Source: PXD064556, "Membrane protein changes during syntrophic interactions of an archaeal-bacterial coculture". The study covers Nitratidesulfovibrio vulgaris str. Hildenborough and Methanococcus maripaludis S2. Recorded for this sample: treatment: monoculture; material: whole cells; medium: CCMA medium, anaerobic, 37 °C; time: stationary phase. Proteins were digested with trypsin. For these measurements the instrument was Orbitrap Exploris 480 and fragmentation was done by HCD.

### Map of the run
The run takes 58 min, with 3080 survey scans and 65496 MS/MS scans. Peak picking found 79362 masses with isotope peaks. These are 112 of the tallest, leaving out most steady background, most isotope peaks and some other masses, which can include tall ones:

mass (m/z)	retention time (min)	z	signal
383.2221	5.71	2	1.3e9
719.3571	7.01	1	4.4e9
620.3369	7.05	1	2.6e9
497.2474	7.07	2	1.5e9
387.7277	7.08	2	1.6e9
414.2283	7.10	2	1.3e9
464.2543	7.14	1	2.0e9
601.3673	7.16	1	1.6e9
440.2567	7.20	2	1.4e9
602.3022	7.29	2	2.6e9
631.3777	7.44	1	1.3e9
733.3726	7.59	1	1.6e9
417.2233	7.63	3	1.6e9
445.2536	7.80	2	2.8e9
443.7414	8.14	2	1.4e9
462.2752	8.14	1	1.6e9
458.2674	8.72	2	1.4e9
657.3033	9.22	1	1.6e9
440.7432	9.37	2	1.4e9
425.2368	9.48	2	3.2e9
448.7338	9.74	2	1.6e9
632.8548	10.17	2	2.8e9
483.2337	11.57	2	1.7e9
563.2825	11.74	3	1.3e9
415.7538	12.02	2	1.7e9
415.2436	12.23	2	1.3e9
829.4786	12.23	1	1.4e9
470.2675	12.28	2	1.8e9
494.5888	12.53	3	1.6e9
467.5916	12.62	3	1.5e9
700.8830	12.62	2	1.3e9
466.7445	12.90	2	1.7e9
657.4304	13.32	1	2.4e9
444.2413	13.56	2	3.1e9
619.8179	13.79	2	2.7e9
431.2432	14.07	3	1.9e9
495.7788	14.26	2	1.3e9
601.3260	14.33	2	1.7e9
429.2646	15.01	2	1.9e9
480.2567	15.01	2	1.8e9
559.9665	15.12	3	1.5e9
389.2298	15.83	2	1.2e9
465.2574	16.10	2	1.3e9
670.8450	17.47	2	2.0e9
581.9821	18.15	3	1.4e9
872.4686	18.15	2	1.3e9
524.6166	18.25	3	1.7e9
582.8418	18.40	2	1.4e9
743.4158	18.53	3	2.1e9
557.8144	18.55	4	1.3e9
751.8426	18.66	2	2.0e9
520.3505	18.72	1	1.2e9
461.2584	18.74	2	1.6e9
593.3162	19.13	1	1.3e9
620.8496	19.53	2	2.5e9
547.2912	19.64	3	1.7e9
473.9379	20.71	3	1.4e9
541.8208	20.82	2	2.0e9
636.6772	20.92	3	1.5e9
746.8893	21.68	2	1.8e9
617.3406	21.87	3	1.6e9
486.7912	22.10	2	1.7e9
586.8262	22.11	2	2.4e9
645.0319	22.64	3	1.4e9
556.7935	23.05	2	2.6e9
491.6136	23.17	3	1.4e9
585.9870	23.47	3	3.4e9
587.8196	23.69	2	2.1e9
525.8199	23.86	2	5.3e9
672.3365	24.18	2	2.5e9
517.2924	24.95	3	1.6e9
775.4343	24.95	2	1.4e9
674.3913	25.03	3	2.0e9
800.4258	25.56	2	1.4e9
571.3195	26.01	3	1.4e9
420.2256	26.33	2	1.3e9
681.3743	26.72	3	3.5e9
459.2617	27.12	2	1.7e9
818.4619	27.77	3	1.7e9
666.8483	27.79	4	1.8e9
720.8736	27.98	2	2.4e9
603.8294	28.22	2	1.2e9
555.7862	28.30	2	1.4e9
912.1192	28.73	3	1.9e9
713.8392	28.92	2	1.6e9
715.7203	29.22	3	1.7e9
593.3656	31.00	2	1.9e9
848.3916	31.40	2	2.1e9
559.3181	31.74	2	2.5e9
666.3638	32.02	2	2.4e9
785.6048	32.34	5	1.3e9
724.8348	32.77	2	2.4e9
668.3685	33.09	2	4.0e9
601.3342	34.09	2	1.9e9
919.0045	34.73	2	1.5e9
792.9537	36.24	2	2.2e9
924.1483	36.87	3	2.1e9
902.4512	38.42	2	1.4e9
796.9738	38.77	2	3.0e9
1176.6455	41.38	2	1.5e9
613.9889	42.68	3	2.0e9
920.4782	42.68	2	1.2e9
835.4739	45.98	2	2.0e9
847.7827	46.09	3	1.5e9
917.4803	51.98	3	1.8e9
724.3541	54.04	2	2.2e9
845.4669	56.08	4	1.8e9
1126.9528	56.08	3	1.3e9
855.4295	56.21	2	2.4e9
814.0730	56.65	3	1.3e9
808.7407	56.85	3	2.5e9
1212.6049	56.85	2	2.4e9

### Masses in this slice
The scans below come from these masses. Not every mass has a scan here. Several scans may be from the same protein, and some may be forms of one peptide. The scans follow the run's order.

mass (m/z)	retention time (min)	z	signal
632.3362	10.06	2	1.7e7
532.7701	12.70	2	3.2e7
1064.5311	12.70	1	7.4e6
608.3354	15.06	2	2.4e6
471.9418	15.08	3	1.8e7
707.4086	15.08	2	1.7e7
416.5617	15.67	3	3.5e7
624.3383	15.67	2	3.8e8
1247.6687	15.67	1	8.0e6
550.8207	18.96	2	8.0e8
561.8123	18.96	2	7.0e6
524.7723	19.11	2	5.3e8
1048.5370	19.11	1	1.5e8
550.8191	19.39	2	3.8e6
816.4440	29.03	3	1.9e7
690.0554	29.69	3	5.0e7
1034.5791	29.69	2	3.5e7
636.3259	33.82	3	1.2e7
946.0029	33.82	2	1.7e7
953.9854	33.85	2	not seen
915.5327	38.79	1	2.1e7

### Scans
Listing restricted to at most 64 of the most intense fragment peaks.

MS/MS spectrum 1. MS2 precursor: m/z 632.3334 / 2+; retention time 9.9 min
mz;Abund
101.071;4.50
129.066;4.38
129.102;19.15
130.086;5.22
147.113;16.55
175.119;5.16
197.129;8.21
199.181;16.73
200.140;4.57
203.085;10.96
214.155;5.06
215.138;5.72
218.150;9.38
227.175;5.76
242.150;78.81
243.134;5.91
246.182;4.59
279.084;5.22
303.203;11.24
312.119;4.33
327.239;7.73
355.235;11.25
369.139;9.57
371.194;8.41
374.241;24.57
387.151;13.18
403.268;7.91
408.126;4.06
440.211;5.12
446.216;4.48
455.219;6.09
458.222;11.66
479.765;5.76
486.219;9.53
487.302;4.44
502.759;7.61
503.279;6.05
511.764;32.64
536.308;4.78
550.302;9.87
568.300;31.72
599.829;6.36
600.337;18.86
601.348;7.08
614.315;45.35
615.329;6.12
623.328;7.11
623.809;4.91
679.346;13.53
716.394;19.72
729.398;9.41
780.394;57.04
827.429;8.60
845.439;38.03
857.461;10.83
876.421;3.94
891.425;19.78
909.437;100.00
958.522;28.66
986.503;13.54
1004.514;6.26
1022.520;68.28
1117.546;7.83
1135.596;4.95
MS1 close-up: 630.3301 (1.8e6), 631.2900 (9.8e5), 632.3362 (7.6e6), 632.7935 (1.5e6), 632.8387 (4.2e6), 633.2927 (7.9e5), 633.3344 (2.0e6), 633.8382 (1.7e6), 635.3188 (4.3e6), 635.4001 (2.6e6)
Fragment ions:
- 147.11: y1
- 218.15: y2
- 403.27: y4
- 550.30: y5
- 679.35: y6
- 780.39: y7
- 909.44: y8
- 455.22: y8++
- 1022.52: y9
- 511.76: y9++
- 1135.60: y10
- 568.30: y10++
- 129.07: b2
- 242.15: b3
- 355.24: b4
- 129.10: y1-H2O
- 130.09: y1-NH3
- 200.14: y2-H2O
- 716.39: y7-CH4SO
- 845.44: y8-CH4SO
- 891.43: y8-H2O
- 446.22: y8-H2O++
- 958.52: y9-CH4SO
- 1004.51: y9-H2O
- 479.77: y9-CH4SO++
- 502.76: y9-H2O++
- 536.31: y10-CH4SO++
- 101.07: a2
- 214.16: a3
- 327.24: a4
- 600.34: precursor-CH4SO++
- 623.33: precursor-H2O++
- 199.18: int(II-CO)
- 215.14: int(IE-CO)
- 227.18: int(II)
- 243.13: int(IE)
Proposed peptide: GAIIETEM(ox)GKAK
Posterior probability: 0.99
From: Small ribosomal subunit protein eS8 (rps8e, P61300)
Another precursor seems to contribute: M(ox)MEQQNAQIR/2 at m/z 632.79, with y1 175.12, b2 279.08, b3 408.13, y4 487.30, y6 729.40, y7 857.46, y8 986.50, y9 1117.55

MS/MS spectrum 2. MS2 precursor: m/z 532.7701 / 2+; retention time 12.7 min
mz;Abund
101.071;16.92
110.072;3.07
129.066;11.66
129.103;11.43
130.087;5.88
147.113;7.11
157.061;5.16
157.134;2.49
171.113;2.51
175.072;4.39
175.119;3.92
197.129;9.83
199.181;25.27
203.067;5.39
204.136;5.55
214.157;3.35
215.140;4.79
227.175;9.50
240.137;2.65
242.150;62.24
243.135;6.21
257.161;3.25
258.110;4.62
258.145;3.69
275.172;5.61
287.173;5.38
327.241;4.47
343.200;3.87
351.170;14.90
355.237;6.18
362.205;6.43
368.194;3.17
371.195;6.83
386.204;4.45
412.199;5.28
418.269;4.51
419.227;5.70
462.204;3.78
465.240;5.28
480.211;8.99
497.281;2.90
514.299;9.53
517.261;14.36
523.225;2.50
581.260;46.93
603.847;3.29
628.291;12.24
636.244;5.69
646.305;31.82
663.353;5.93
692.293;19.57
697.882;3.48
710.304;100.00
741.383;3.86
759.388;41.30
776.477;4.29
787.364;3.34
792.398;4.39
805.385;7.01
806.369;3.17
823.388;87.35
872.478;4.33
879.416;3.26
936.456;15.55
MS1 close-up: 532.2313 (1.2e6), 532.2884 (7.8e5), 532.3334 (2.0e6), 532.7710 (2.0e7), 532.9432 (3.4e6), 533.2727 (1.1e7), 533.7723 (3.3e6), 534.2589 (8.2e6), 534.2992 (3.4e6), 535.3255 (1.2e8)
Against scan 1, this peptide measures about 199.13 Da lighter. Shared peaks include that scan's b2, b3, b4 and y1. Moved by the same mass: scan 1's y4 to 204.14 (y2 here), y5 to 351.17 (y3 here), y6 to 480.21 (y4 here), y7 to 581.26 (y5 here), y8 to 710.30 (y6 here).
Fragment ions:
- 147.11: y1
- 204.14: y2
- 351.17: y3
- 480.21: y4
- 581.26: y5
- 710.30: y6
- 823.39: y7
- 412.20: y7++
- 129.07: b2
- 242.15: b3
- 355.24: b4
- 129.10: y1-H2O
- 130.09: y1-NH3
- 287.17: y3-CH4SO
- 462.20: y4-H2O
- 517.26: y5-CH4SO
- 646.31: y6-CH4SO
- 692.29: y6-H2O
- 759.39: y7-CH4SO
- 805.39: y7-H2O
- 806.37: y7-NH3
- 872.48: y8-CH4SO
- 101.07: a2
- 214.16: a3
- 327.24: a4
- 199.18: int(II-CO)
- 215.14: int(IE-CO)
- 227.18: int(II)
- 243.14: int(IE)
Proposed peptide: GAIIETEM(ox)GK
Posterior probability: 0.99
From: Small ribosomal subunit protein eS8 (rps8e, P61300)

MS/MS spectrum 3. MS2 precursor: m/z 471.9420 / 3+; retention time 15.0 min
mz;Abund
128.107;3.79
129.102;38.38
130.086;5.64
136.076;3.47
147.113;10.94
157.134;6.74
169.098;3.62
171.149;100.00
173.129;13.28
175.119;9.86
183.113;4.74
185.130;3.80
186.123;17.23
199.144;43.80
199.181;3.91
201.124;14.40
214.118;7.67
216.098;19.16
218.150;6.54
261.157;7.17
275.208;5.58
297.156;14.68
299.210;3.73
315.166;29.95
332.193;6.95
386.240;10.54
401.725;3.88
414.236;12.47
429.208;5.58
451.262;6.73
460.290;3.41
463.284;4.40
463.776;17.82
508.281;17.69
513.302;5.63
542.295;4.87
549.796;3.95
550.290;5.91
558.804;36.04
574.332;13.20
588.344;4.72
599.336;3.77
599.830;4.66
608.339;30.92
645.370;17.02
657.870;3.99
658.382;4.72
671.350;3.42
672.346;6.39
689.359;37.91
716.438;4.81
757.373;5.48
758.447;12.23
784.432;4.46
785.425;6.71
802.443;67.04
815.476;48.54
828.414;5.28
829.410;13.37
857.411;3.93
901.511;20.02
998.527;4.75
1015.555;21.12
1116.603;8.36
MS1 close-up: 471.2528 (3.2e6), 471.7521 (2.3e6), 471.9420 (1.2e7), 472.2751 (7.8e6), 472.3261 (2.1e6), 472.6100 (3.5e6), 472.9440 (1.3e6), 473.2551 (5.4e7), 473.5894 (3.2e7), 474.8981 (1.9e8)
Fragment ions:
- 147.11: y1
- 261.16: y2
- 332.19: y3
- 460.29: y4
- 574.33: y5
- 689.36: y6
- 802.44: y7
- 401.73: y7++
- 901.51: y8
- 451.26: y8++
- 1015.56: y9
- 508.28: y9++
- 1116.60: y10
- 558.80: y10++
- 608.34: y11++
- 657.87: y12++
- 199.14: b2
- 513.30: b5
- 129.10: y1-H2O
- 130.09: y1-NH3
- 315.17: y3-NH3
- 671.35: y6-H2O
- 784.43: y7-H2O
- 998.53: y9-NH3
- 549.80: y10-H2O++
- 550.29: y10-NH3++
- 599.34: y11-H2O++
- 599.83: y11-NH3++
- 171.15: a2
- 173.13: int(VT-CO)
- 183.11: int(VT-H2O)
- 186.12: int(NV-CO)
- 201.12: int(VT)
- 214.12: int(NV)
- 216.10: int(TN)
- 414.24: int(VVTN)
- 429.21: int(DNKA)
Proposed peptide: VVVTNVIDNKANK
Posterior probability: 0.99
From: Small ribosomal subunit protein eS8 (rps8e, P61300)

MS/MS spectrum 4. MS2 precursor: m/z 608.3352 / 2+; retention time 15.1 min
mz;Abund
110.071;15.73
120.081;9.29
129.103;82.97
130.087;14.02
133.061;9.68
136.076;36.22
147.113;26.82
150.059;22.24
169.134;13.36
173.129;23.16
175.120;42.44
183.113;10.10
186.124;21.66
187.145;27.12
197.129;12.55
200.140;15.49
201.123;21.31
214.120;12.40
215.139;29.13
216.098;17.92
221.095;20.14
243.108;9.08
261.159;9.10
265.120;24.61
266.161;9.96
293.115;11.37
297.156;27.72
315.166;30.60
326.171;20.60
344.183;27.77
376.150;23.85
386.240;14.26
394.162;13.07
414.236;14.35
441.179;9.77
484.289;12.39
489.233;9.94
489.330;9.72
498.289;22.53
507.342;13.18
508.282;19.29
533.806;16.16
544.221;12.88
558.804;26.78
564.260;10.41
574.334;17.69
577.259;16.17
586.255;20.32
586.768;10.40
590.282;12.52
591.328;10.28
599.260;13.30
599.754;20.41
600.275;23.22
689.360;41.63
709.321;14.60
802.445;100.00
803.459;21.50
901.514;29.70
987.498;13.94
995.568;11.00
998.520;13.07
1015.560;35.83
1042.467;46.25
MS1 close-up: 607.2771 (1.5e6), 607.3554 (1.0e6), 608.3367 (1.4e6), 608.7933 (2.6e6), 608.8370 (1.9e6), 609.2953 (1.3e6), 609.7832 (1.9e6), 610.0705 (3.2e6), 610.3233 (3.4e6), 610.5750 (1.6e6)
Relative to scan 3, the neutral mass is about 198.15 Da lighter. The two peak together, so the shorter may have broken off the longer in the ion source. Recurring here: scan 3's y2, y5, y6, y7, y8, y9, y9++ and y10++.
Fragment ions:
- 147.11: y1
- 261.16: y2
- 574.33: y5
- 689.36: y6
- 802.45: y7
- 901.51: y8
- 1015.56: y9
- 508.28: y9++
- 558.80: y10++
- 201.12: b2
- 315.17: b3
- 414.24: b4
- 129.10: y1-H2O
- 130.09: y1-NH3
- 183.11: b2-H2O
- 297.16: b3-H2O
- 173.13: a2
- 386.24: a4
Proposed peptide: VTNVIDNKANK
Posterior probability: 0.90
From: Small ribosomal subunit protein eS8 (rps8e, P61300)

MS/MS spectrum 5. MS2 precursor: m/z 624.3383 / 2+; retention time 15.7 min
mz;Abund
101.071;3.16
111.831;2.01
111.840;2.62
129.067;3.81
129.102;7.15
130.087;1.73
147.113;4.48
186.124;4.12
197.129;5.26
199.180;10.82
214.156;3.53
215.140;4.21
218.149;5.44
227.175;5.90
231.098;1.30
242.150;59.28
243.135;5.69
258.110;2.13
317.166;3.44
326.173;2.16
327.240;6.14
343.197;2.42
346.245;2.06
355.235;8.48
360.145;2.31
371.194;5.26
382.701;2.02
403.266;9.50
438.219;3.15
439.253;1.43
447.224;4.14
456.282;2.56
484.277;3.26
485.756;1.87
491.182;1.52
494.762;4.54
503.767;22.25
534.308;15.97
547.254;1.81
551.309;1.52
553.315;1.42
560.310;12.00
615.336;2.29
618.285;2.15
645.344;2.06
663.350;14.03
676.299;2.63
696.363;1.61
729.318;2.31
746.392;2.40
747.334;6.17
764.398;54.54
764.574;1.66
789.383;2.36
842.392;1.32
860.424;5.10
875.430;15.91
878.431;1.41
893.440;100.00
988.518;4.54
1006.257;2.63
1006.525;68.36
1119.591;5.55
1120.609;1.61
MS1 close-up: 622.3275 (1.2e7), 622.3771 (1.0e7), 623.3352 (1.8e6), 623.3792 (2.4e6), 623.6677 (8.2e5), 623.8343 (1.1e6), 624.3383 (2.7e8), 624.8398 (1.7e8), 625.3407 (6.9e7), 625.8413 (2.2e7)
Against scan 1, this peptide measures about 15.99 Da lighter. Shared peaks include scan 1's b2, b3, b4, y1, y2 and y4. Shifted by that mass, divided by the ion's charge: scan 1's y5 to 534.31, y6 to 663.35, y7 to 764.40, y8 to 893.44, y8++ to 447.22.
Fragment ions:
- 147.11: y1
- 218.15: y2
- 346.25: y3
- 403.27: y4
- 534.31: y5
- 663.35: y6
- 764.40: y7
- 382.70: y7++
- 893.44: y8
- 447.22: y8++
- 1006.53: y9
- 503.77: y9++
- 560.31: y10++
- 129.07: b2
- 242.15: b3
- 355.24: b4
- 484.28: b5
- 129.10: y1-H2O
- 130.09: y1-NH3
- 645.34: y6-H2O
- 746.39: y7-H2O
- 875.43: y8-H2O
- 438.22: y8-H2O++
- 988.52: y9-H2O
- 494.76: y9-H2O++
- 696.36: b7-H2O
- 101.07: a2
- 214.16: a3
- 327.24: a4
- 456.28: a5
- 615.34: precursor-H2O++
- 186.12: int(GK)
- 199.18: int(II-CO)
- 215.14: int(IE-CO)
- 227.18: int(II)
- 231.10: int(ET)
- 243.14: int(IE)
- 317.17: int(MGK)
- 491.18: int(ETEM)
Proposed peptide: GAIIETEMGKAK
Posterior probability: 0.99
From: Small ribosomal subunit protein eS8 (rps8e, P61300)

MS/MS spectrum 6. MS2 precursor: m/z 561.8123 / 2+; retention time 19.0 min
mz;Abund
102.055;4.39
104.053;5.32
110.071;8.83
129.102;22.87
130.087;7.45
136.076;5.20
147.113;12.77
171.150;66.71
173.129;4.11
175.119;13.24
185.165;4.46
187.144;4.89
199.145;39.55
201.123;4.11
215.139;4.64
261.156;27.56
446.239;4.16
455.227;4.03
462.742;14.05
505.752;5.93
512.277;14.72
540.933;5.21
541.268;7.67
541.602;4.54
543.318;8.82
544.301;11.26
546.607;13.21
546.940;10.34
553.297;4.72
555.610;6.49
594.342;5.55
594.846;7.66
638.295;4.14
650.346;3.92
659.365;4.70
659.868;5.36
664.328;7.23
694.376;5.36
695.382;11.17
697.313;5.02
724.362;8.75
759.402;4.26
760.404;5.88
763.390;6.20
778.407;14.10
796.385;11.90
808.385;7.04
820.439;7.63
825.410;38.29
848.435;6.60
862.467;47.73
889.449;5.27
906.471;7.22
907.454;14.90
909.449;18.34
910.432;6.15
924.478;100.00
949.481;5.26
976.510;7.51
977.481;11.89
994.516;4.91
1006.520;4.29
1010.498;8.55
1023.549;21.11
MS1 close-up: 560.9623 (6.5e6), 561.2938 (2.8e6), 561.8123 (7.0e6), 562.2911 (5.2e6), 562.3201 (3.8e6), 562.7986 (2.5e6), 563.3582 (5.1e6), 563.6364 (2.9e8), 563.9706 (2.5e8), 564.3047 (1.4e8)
Against scan 3, the neutral mass is about 291.19 Da lighter. Shared peaks include that scan's b2, y1 and y2. Shifted by that mass, divided by the ion's charge: scan 3's y9 to 724.36 (y6 here), y10 to 825.41 (y7 here), y11++ to 462.74 (y8++ here), y12++ to 512.28 (y9++ here).
Fragment ions:
- 147.11: y1
- 261.16: y2
- 724.36: y6
- 825.41: y7
- 924.48: y8
- 462.74: y8++
- 1023.55: y9
- 512.28: y9++
- 199.15: b2
- 862.47: b8
- 976.51: b9
- 129.10: y1-H2O
- 130.09: y1-NH3
- 808.39: y7-NH3
- 906.47: y8-H2O
- 907.45: y8-NH3
- 1006.52: y9-NH3
- 171.15: a2
- 553.30: precursor-NH3++
- 173.13: int(VT-CO)
- 201.12: int(VT)
Proposed peptide: VVVTNVIDNK, carrying a sodium ion in place of a proton (+21.982 Da) at an undetermined site
Posterior probability: 0.90
From: Small ribosomal subunit protein eS8 (rps8e, P61300)

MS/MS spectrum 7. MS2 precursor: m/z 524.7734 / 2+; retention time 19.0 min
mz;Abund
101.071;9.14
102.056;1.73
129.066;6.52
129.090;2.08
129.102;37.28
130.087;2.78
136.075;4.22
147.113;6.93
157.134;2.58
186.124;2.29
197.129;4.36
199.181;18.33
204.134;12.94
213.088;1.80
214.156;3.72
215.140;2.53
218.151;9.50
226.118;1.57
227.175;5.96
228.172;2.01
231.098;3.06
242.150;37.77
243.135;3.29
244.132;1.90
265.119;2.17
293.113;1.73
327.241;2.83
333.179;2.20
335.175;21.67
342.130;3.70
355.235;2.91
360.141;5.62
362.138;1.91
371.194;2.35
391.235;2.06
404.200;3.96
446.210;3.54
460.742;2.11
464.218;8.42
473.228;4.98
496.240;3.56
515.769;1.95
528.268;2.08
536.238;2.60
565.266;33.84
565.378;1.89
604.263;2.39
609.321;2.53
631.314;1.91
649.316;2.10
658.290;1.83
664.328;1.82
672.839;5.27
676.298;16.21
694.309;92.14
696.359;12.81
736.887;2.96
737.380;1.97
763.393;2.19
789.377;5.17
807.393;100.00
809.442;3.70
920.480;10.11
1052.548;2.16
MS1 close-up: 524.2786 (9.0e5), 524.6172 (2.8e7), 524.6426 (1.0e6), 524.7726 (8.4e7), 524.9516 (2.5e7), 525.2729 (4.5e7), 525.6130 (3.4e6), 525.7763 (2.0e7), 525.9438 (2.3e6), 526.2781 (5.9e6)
Relative to scan 2, the neutral mass is about 15.99 Da lighter. Recurring here: that scan's b2, b3, b4, y1 and y2. Moved by the same mass: scan 2's y3 to 335.18, y4 to 464.22, y5 to 565.27, y6 to 694.31, y7 to 807.39.
Fragment ions:
- 147.11: y1
- 204.13: y2
- 335.18: y3
- 464.22: y4
- 565.27: y5
- 694.31: y6
- 807.39: y7
- 404.20: y7++
- 920.48: y8
- 460.74: y8++
- 129.07: b2
- 242.15: b3
- 355.24: b4
- 129.10: y1-H2O
- 130.09: y1-NH3
- 186.12: y2-H2O
- 446.21: y4-H2O
- 676.30: y6-H2O
- 789.38: y7-H2O
- 696.36: b7-H2O
- 101.07: a2
- 214.16: a3
- 327.24: a4
- 515.77: precursor-H2O++
- 199.18: int(II-CO)
- 213.09: int(ET-H2O)
- 215.14: int(IE-CO)
- 227.18: int(II)
- 231.10: int(ET)
- 243.14: int(IE)
- 342.13: int(ETE-H2O)
- 360.14: int(ETE)
- 362.14: int(TEM)
- 473.23: int(IETE)
- 102.06: immonium E
Proposed peptide: GAIIETEMGK
Posterior probability: 0.99
From: Small ribosomal subunit protein eS8 (rps8e, P61300)
Another precursor seems to contribute: VKYEDKISLYDAK/3 at m/z 524.62, with y2 218.15, b2 228.17, y3 333.18, b3 391.24, y4 496.24, y5 609.32, y7 809.44

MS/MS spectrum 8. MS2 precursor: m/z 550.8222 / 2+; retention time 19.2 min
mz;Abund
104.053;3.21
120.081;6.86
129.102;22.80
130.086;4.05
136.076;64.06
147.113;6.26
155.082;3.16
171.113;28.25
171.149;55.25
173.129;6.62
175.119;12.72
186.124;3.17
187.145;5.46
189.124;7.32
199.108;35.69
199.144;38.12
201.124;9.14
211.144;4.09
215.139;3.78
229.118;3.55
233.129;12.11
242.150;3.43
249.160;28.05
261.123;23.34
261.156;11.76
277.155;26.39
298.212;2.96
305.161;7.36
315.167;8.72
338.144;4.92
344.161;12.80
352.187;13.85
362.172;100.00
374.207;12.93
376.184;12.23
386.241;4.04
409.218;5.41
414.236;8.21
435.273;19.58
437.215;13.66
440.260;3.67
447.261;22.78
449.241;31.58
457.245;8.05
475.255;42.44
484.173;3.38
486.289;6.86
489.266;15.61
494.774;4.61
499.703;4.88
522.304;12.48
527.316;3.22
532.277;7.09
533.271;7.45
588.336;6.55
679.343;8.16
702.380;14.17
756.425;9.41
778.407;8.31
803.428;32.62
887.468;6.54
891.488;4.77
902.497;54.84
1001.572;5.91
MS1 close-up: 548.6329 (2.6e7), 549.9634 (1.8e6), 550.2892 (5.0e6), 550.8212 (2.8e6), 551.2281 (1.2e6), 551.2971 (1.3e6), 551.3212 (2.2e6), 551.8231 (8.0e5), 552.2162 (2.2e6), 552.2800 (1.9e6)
Against scan 6, this peptide measures about 21.98 Da lighter. The peaks in common include that scan's b2, y1 and y2. Moved by the same mass: scan 6's y6 to 702.38, y7 to 803.43, y8 to 902.50, y9 to 1001.57.
Fragment ions:
- 147.11: y1
- 261.16: y2
- 376.18: y3
- 489.27: y4
- 588.34: y5
- 702.38: y6
- 803.43: y7
- 902.50: y8
- 1001.57: y9
- 199.14: b2
- 298.21: b3
- 129.10: y1-H2O
- 130.09: y1-NH3
- 171.15: a2
- 315.17: int(VTN)
- 414.24: int(VVTN)
Proposed peptide: VVVTNVIDNK
Posterior probability: 0.99
From: Small ribosomal subunit protein eS8 (rps8e, P61300)

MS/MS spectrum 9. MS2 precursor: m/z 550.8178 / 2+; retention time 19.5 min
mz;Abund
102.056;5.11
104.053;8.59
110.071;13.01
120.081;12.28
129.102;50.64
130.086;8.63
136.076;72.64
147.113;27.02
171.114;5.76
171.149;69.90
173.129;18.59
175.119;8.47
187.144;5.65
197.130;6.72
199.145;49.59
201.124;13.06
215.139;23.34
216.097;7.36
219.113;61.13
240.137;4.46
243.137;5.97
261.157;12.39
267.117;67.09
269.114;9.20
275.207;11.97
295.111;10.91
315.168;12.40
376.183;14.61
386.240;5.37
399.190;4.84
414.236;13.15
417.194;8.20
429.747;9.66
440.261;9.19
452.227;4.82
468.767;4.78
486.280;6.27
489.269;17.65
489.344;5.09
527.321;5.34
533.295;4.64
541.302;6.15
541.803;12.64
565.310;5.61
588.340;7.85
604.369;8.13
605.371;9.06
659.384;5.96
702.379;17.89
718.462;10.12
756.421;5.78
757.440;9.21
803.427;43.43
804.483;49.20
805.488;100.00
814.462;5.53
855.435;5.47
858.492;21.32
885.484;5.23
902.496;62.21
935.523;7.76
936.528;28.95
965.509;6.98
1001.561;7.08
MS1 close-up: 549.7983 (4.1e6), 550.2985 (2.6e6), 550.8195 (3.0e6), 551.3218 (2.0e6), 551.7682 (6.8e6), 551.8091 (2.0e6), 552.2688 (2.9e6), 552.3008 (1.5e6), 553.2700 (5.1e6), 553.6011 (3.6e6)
Same precursor as scan 8 and at about the same time. The peaks in common include that scan's y2, y3, y4, y5, y6, y7, y8 and y9.
Fragment ions:
- 147.11: y1
- 261.16: y2
- 376.18: y3
- 489.27: y4
- 588.34: y5
- 702.38: y6
- 803.43: y7
- 902.50: y8
- 1001.56: y9
- 199.15: b2
- 129.10: y1-H2O
- 130.09: y1-NH3
- 171.15: a2
- 315.17: int(VTN)
- 414.24: int(VVTN)
Proposed peptide: VVVTNVIDNK
Posterior probability: 0.90
From: Small ribosomal subunit protein eS8 (rps8e, P61300)

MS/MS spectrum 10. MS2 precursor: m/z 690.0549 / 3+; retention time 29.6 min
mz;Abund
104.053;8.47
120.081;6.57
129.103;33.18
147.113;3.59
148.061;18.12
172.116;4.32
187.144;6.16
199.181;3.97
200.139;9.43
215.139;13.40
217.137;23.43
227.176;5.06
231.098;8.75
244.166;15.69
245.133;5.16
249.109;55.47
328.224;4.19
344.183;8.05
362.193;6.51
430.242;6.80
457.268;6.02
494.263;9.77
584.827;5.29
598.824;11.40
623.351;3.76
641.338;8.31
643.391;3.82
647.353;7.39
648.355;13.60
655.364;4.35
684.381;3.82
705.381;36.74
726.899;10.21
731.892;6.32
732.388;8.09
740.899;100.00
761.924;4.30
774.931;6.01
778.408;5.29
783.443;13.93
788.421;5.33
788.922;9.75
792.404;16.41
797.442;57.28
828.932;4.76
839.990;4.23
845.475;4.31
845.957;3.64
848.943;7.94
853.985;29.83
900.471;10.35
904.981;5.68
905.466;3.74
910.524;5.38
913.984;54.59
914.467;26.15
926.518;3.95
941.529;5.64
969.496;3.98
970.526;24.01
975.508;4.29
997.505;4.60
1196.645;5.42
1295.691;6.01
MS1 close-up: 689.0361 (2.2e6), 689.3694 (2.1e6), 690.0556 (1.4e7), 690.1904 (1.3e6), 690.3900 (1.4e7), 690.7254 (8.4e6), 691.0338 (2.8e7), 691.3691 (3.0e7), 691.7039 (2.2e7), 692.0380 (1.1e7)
Fragment ions:
- 148.06: y1
- 249.11: y2
- 362.19: y3
- 200.14: b2
- 643.39: b6
- 1196.65: b12
- 598.82: b12++
- 648.36: b13++
- 705.38: b14++
- 740.90: b15++
- 797.44: b16++
- 853.99: b17++
- 910.52: b18++
- 231.10: y2-H2O
- 344.18: y3-H2O
- 457.27: y4-H2O
- 731.89: b15-H2O++
- 732.39: b15-NH3++
- 788.92: b16-NH3++
- 845.48: b17-NH3++
- 684.38: precursor-NH3+++
- 187.14: int(LT-CO)
- 199.18: int(IL-CO)
- 215.14: int(LT)
- 227.18: int(IL)
- 328.22: int(LLT)
Proposed peptide: AKVTSRPGQDGVVNAILLTE
Posterior probability: 0.99
From: Small ribosomal subunit protein eS8 (rps8e, P61300)

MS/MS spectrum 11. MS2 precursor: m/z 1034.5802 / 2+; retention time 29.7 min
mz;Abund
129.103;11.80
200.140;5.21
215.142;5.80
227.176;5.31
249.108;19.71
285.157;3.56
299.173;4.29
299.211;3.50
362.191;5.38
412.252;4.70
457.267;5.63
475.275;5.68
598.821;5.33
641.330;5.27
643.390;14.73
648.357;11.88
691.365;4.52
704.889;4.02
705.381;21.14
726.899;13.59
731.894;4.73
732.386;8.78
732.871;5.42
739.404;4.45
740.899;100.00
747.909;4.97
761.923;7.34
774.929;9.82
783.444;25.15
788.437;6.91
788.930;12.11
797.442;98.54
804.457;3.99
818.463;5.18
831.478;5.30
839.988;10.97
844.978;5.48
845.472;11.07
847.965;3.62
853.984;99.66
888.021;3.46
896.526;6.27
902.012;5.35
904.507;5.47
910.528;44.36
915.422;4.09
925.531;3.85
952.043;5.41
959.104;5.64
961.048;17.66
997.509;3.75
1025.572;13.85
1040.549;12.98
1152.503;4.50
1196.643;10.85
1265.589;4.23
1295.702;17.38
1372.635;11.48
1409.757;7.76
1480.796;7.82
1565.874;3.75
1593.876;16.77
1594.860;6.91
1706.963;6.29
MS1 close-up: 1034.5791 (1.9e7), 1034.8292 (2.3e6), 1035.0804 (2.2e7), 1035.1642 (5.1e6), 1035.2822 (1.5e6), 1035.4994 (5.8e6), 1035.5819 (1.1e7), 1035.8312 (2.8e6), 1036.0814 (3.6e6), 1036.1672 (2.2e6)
Same neutral mass as scan 10, in a different charge state and at about the same time. Recurring here: that scan's b13++, b14++, b15++, b16++, b17++, b18++, y2 and y3.
Fragment ions:
- 249.11: y2
- 362.19: y3
- 475.28: y4
- 200.14: b2
- 299.21: b3
- 643.39: b6
- 925.53: b9
- 1040.55: b10
- 1196.64: b12
- 598.82: b12++
- 1295.70: b13
- 648.36: b13++
- 1409.76: b14
- 705.38: b14++
- 1480.80: b15
- 740.90: b15++
- 1593.88: b16
- 797.44: b16++
- 1706.96: b17
- 853.98: b17++
- 910.53: b18++
- 961.05: b19++
- 457.27: y4-H2O
- 731.89: b15-H2O++
- 732.39: b15-NH3++
- 788.44: b16-H2O++
- 788.93: b16-NH3++
- 844.98: b17-H2O++
- 845.47: b17-NH3++
- 902.01: b18-NH3++
- 952.04: b19-H2O++
- 1565.87: a16
- 1025.57: precursor-H2O++
- 215.14: int(LT)
- 227.18: int(IL)
- 285.16: int(VNA)
- 299.17: int(NAI)
Proposed peptide: AKVTSRPGQDGVVNAILLTE
Posterior probability: 0.99
From: Small ribosomal subunit protein eS8 (rps8e, P61300)

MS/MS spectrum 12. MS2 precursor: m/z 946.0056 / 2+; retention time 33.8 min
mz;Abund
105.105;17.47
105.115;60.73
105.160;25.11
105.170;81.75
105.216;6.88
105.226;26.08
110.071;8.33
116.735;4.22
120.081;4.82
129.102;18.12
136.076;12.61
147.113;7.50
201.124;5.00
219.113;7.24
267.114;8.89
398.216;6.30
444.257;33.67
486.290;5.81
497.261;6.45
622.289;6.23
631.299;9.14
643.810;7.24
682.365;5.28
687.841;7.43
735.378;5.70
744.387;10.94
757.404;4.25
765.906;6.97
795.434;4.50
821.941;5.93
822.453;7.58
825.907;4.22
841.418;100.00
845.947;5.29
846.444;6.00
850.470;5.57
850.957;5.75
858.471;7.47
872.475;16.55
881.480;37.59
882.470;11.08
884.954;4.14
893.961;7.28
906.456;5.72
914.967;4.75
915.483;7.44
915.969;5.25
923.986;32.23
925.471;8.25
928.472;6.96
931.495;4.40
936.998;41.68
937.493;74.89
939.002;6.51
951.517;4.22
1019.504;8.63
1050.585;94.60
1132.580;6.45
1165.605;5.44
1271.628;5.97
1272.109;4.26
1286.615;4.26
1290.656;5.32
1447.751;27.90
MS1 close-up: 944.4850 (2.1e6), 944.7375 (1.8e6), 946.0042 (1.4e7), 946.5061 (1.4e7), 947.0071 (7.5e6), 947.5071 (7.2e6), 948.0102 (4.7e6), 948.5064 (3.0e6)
Fragment ions: no assignments
Proposed peptide: not identified

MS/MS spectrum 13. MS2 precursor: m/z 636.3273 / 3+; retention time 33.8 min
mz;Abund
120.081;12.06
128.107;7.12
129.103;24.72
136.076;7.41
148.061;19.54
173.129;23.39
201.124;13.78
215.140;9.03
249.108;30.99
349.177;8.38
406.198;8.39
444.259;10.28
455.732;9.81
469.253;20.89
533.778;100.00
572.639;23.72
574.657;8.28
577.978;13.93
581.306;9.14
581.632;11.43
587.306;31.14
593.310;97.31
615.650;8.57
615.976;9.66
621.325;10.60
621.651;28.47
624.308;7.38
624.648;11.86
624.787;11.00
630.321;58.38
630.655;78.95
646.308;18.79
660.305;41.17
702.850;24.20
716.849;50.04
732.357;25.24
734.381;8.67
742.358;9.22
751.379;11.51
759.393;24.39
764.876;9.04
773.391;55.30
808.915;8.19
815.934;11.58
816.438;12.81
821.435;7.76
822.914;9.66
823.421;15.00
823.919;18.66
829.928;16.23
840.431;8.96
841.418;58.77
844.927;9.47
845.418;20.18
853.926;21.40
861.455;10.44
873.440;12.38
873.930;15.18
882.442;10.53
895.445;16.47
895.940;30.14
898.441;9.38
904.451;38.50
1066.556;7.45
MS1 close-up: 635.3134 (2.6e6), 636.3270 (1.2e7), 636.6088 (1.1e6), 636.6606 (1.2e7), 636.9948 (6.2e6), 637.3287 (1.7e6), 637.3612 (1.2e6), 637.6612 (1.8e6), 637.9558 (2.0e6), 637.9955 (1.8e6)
Fragment ions: no assignments
Proposed peptide: none found

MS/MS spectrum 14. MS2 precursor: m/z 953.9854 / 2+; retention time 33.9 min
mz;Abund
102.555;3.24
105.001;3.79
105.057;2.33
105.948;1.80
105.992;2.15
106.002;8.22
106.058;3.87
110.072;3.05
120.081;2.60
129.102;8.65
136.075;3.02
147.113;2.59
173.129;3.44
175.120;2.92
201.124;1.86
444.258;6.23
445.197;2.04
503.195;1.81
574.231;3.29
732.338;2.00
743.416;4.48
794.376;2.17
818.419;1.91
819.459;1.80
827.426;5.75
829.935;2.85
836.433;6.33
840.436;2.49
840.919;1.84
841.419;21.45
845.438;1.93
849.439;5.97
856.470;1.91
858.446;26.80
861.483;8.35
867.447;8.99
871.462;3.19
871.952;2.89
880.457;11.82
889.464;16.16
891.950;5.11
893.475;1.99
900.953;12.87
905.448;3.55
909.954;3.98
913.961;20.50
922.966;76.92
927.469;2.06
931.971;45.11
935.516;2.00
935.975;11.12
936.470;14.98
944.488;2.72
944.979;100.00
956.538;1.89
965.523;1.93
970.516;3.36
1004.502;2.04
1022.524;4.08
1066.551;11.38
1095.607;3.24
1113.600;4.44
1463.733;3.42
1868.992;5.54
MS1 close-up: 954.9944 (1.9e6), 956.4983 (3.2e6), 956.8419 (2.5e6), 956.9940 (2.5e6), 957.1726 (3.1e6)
Fragment ions: no assignments
Proposed peptide: not identified

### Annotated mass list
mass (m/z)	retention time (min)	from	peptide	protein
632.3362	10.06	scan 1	GAIIETEM(ox)GKAK	rps8e
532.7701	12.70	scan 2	GAIIETEM(ox)GK	rps8e
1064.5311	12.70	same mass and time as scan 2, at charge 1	GAIIETEM(ox)GK	rps8e
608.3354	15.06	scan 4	VTNVIDNKANK	rps8e
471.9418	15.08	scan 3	VVVTNVIDNKANK	rps8e
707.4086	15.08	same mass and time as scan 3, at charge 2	VVVTNVIDNKANK	rps8e
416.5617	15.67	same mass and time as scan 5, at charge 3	GAIIETEMGKAK	rps8e
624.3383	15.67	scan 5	GAIIETEMGKAK	rps8e
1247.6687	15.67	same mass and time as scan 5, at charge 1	GAIIETEMGKAK	rps8e
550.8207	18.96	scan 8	VVVTNVIDNK	rps8e
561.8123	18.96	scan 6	VVVTNVIDNK plus a sodium ion in place of a proton (+21.982 Da), site not determined	rps8e
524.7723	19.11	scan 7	GAIIETEMGK	rps8e
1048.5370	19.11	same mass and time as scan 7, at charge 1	GAIIETEMGK	rps8e
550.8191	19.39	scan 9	VVVTNVIDNK	rps8e
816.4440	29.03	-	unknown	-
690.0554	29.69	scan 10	AKVTSRPGQDGVVNAILLTE	rps8e
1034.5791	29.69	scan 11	AKVTSRPGQDGVVNAILLTE	rps8e
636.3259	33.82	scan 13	unknown	-
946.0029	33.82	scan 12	unknown	-
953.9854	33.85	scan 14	unknown	-
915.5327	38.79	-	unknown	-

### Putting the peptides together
- Scans 1, 2, 3, 4, 5, 6, 7, 8, 9, 10 and 11: 6 peptides of Small ribosomal subunit protein eS8 (rps8e, P61300). These scans cover residues 76-88 and 99-128 of its 128 residues.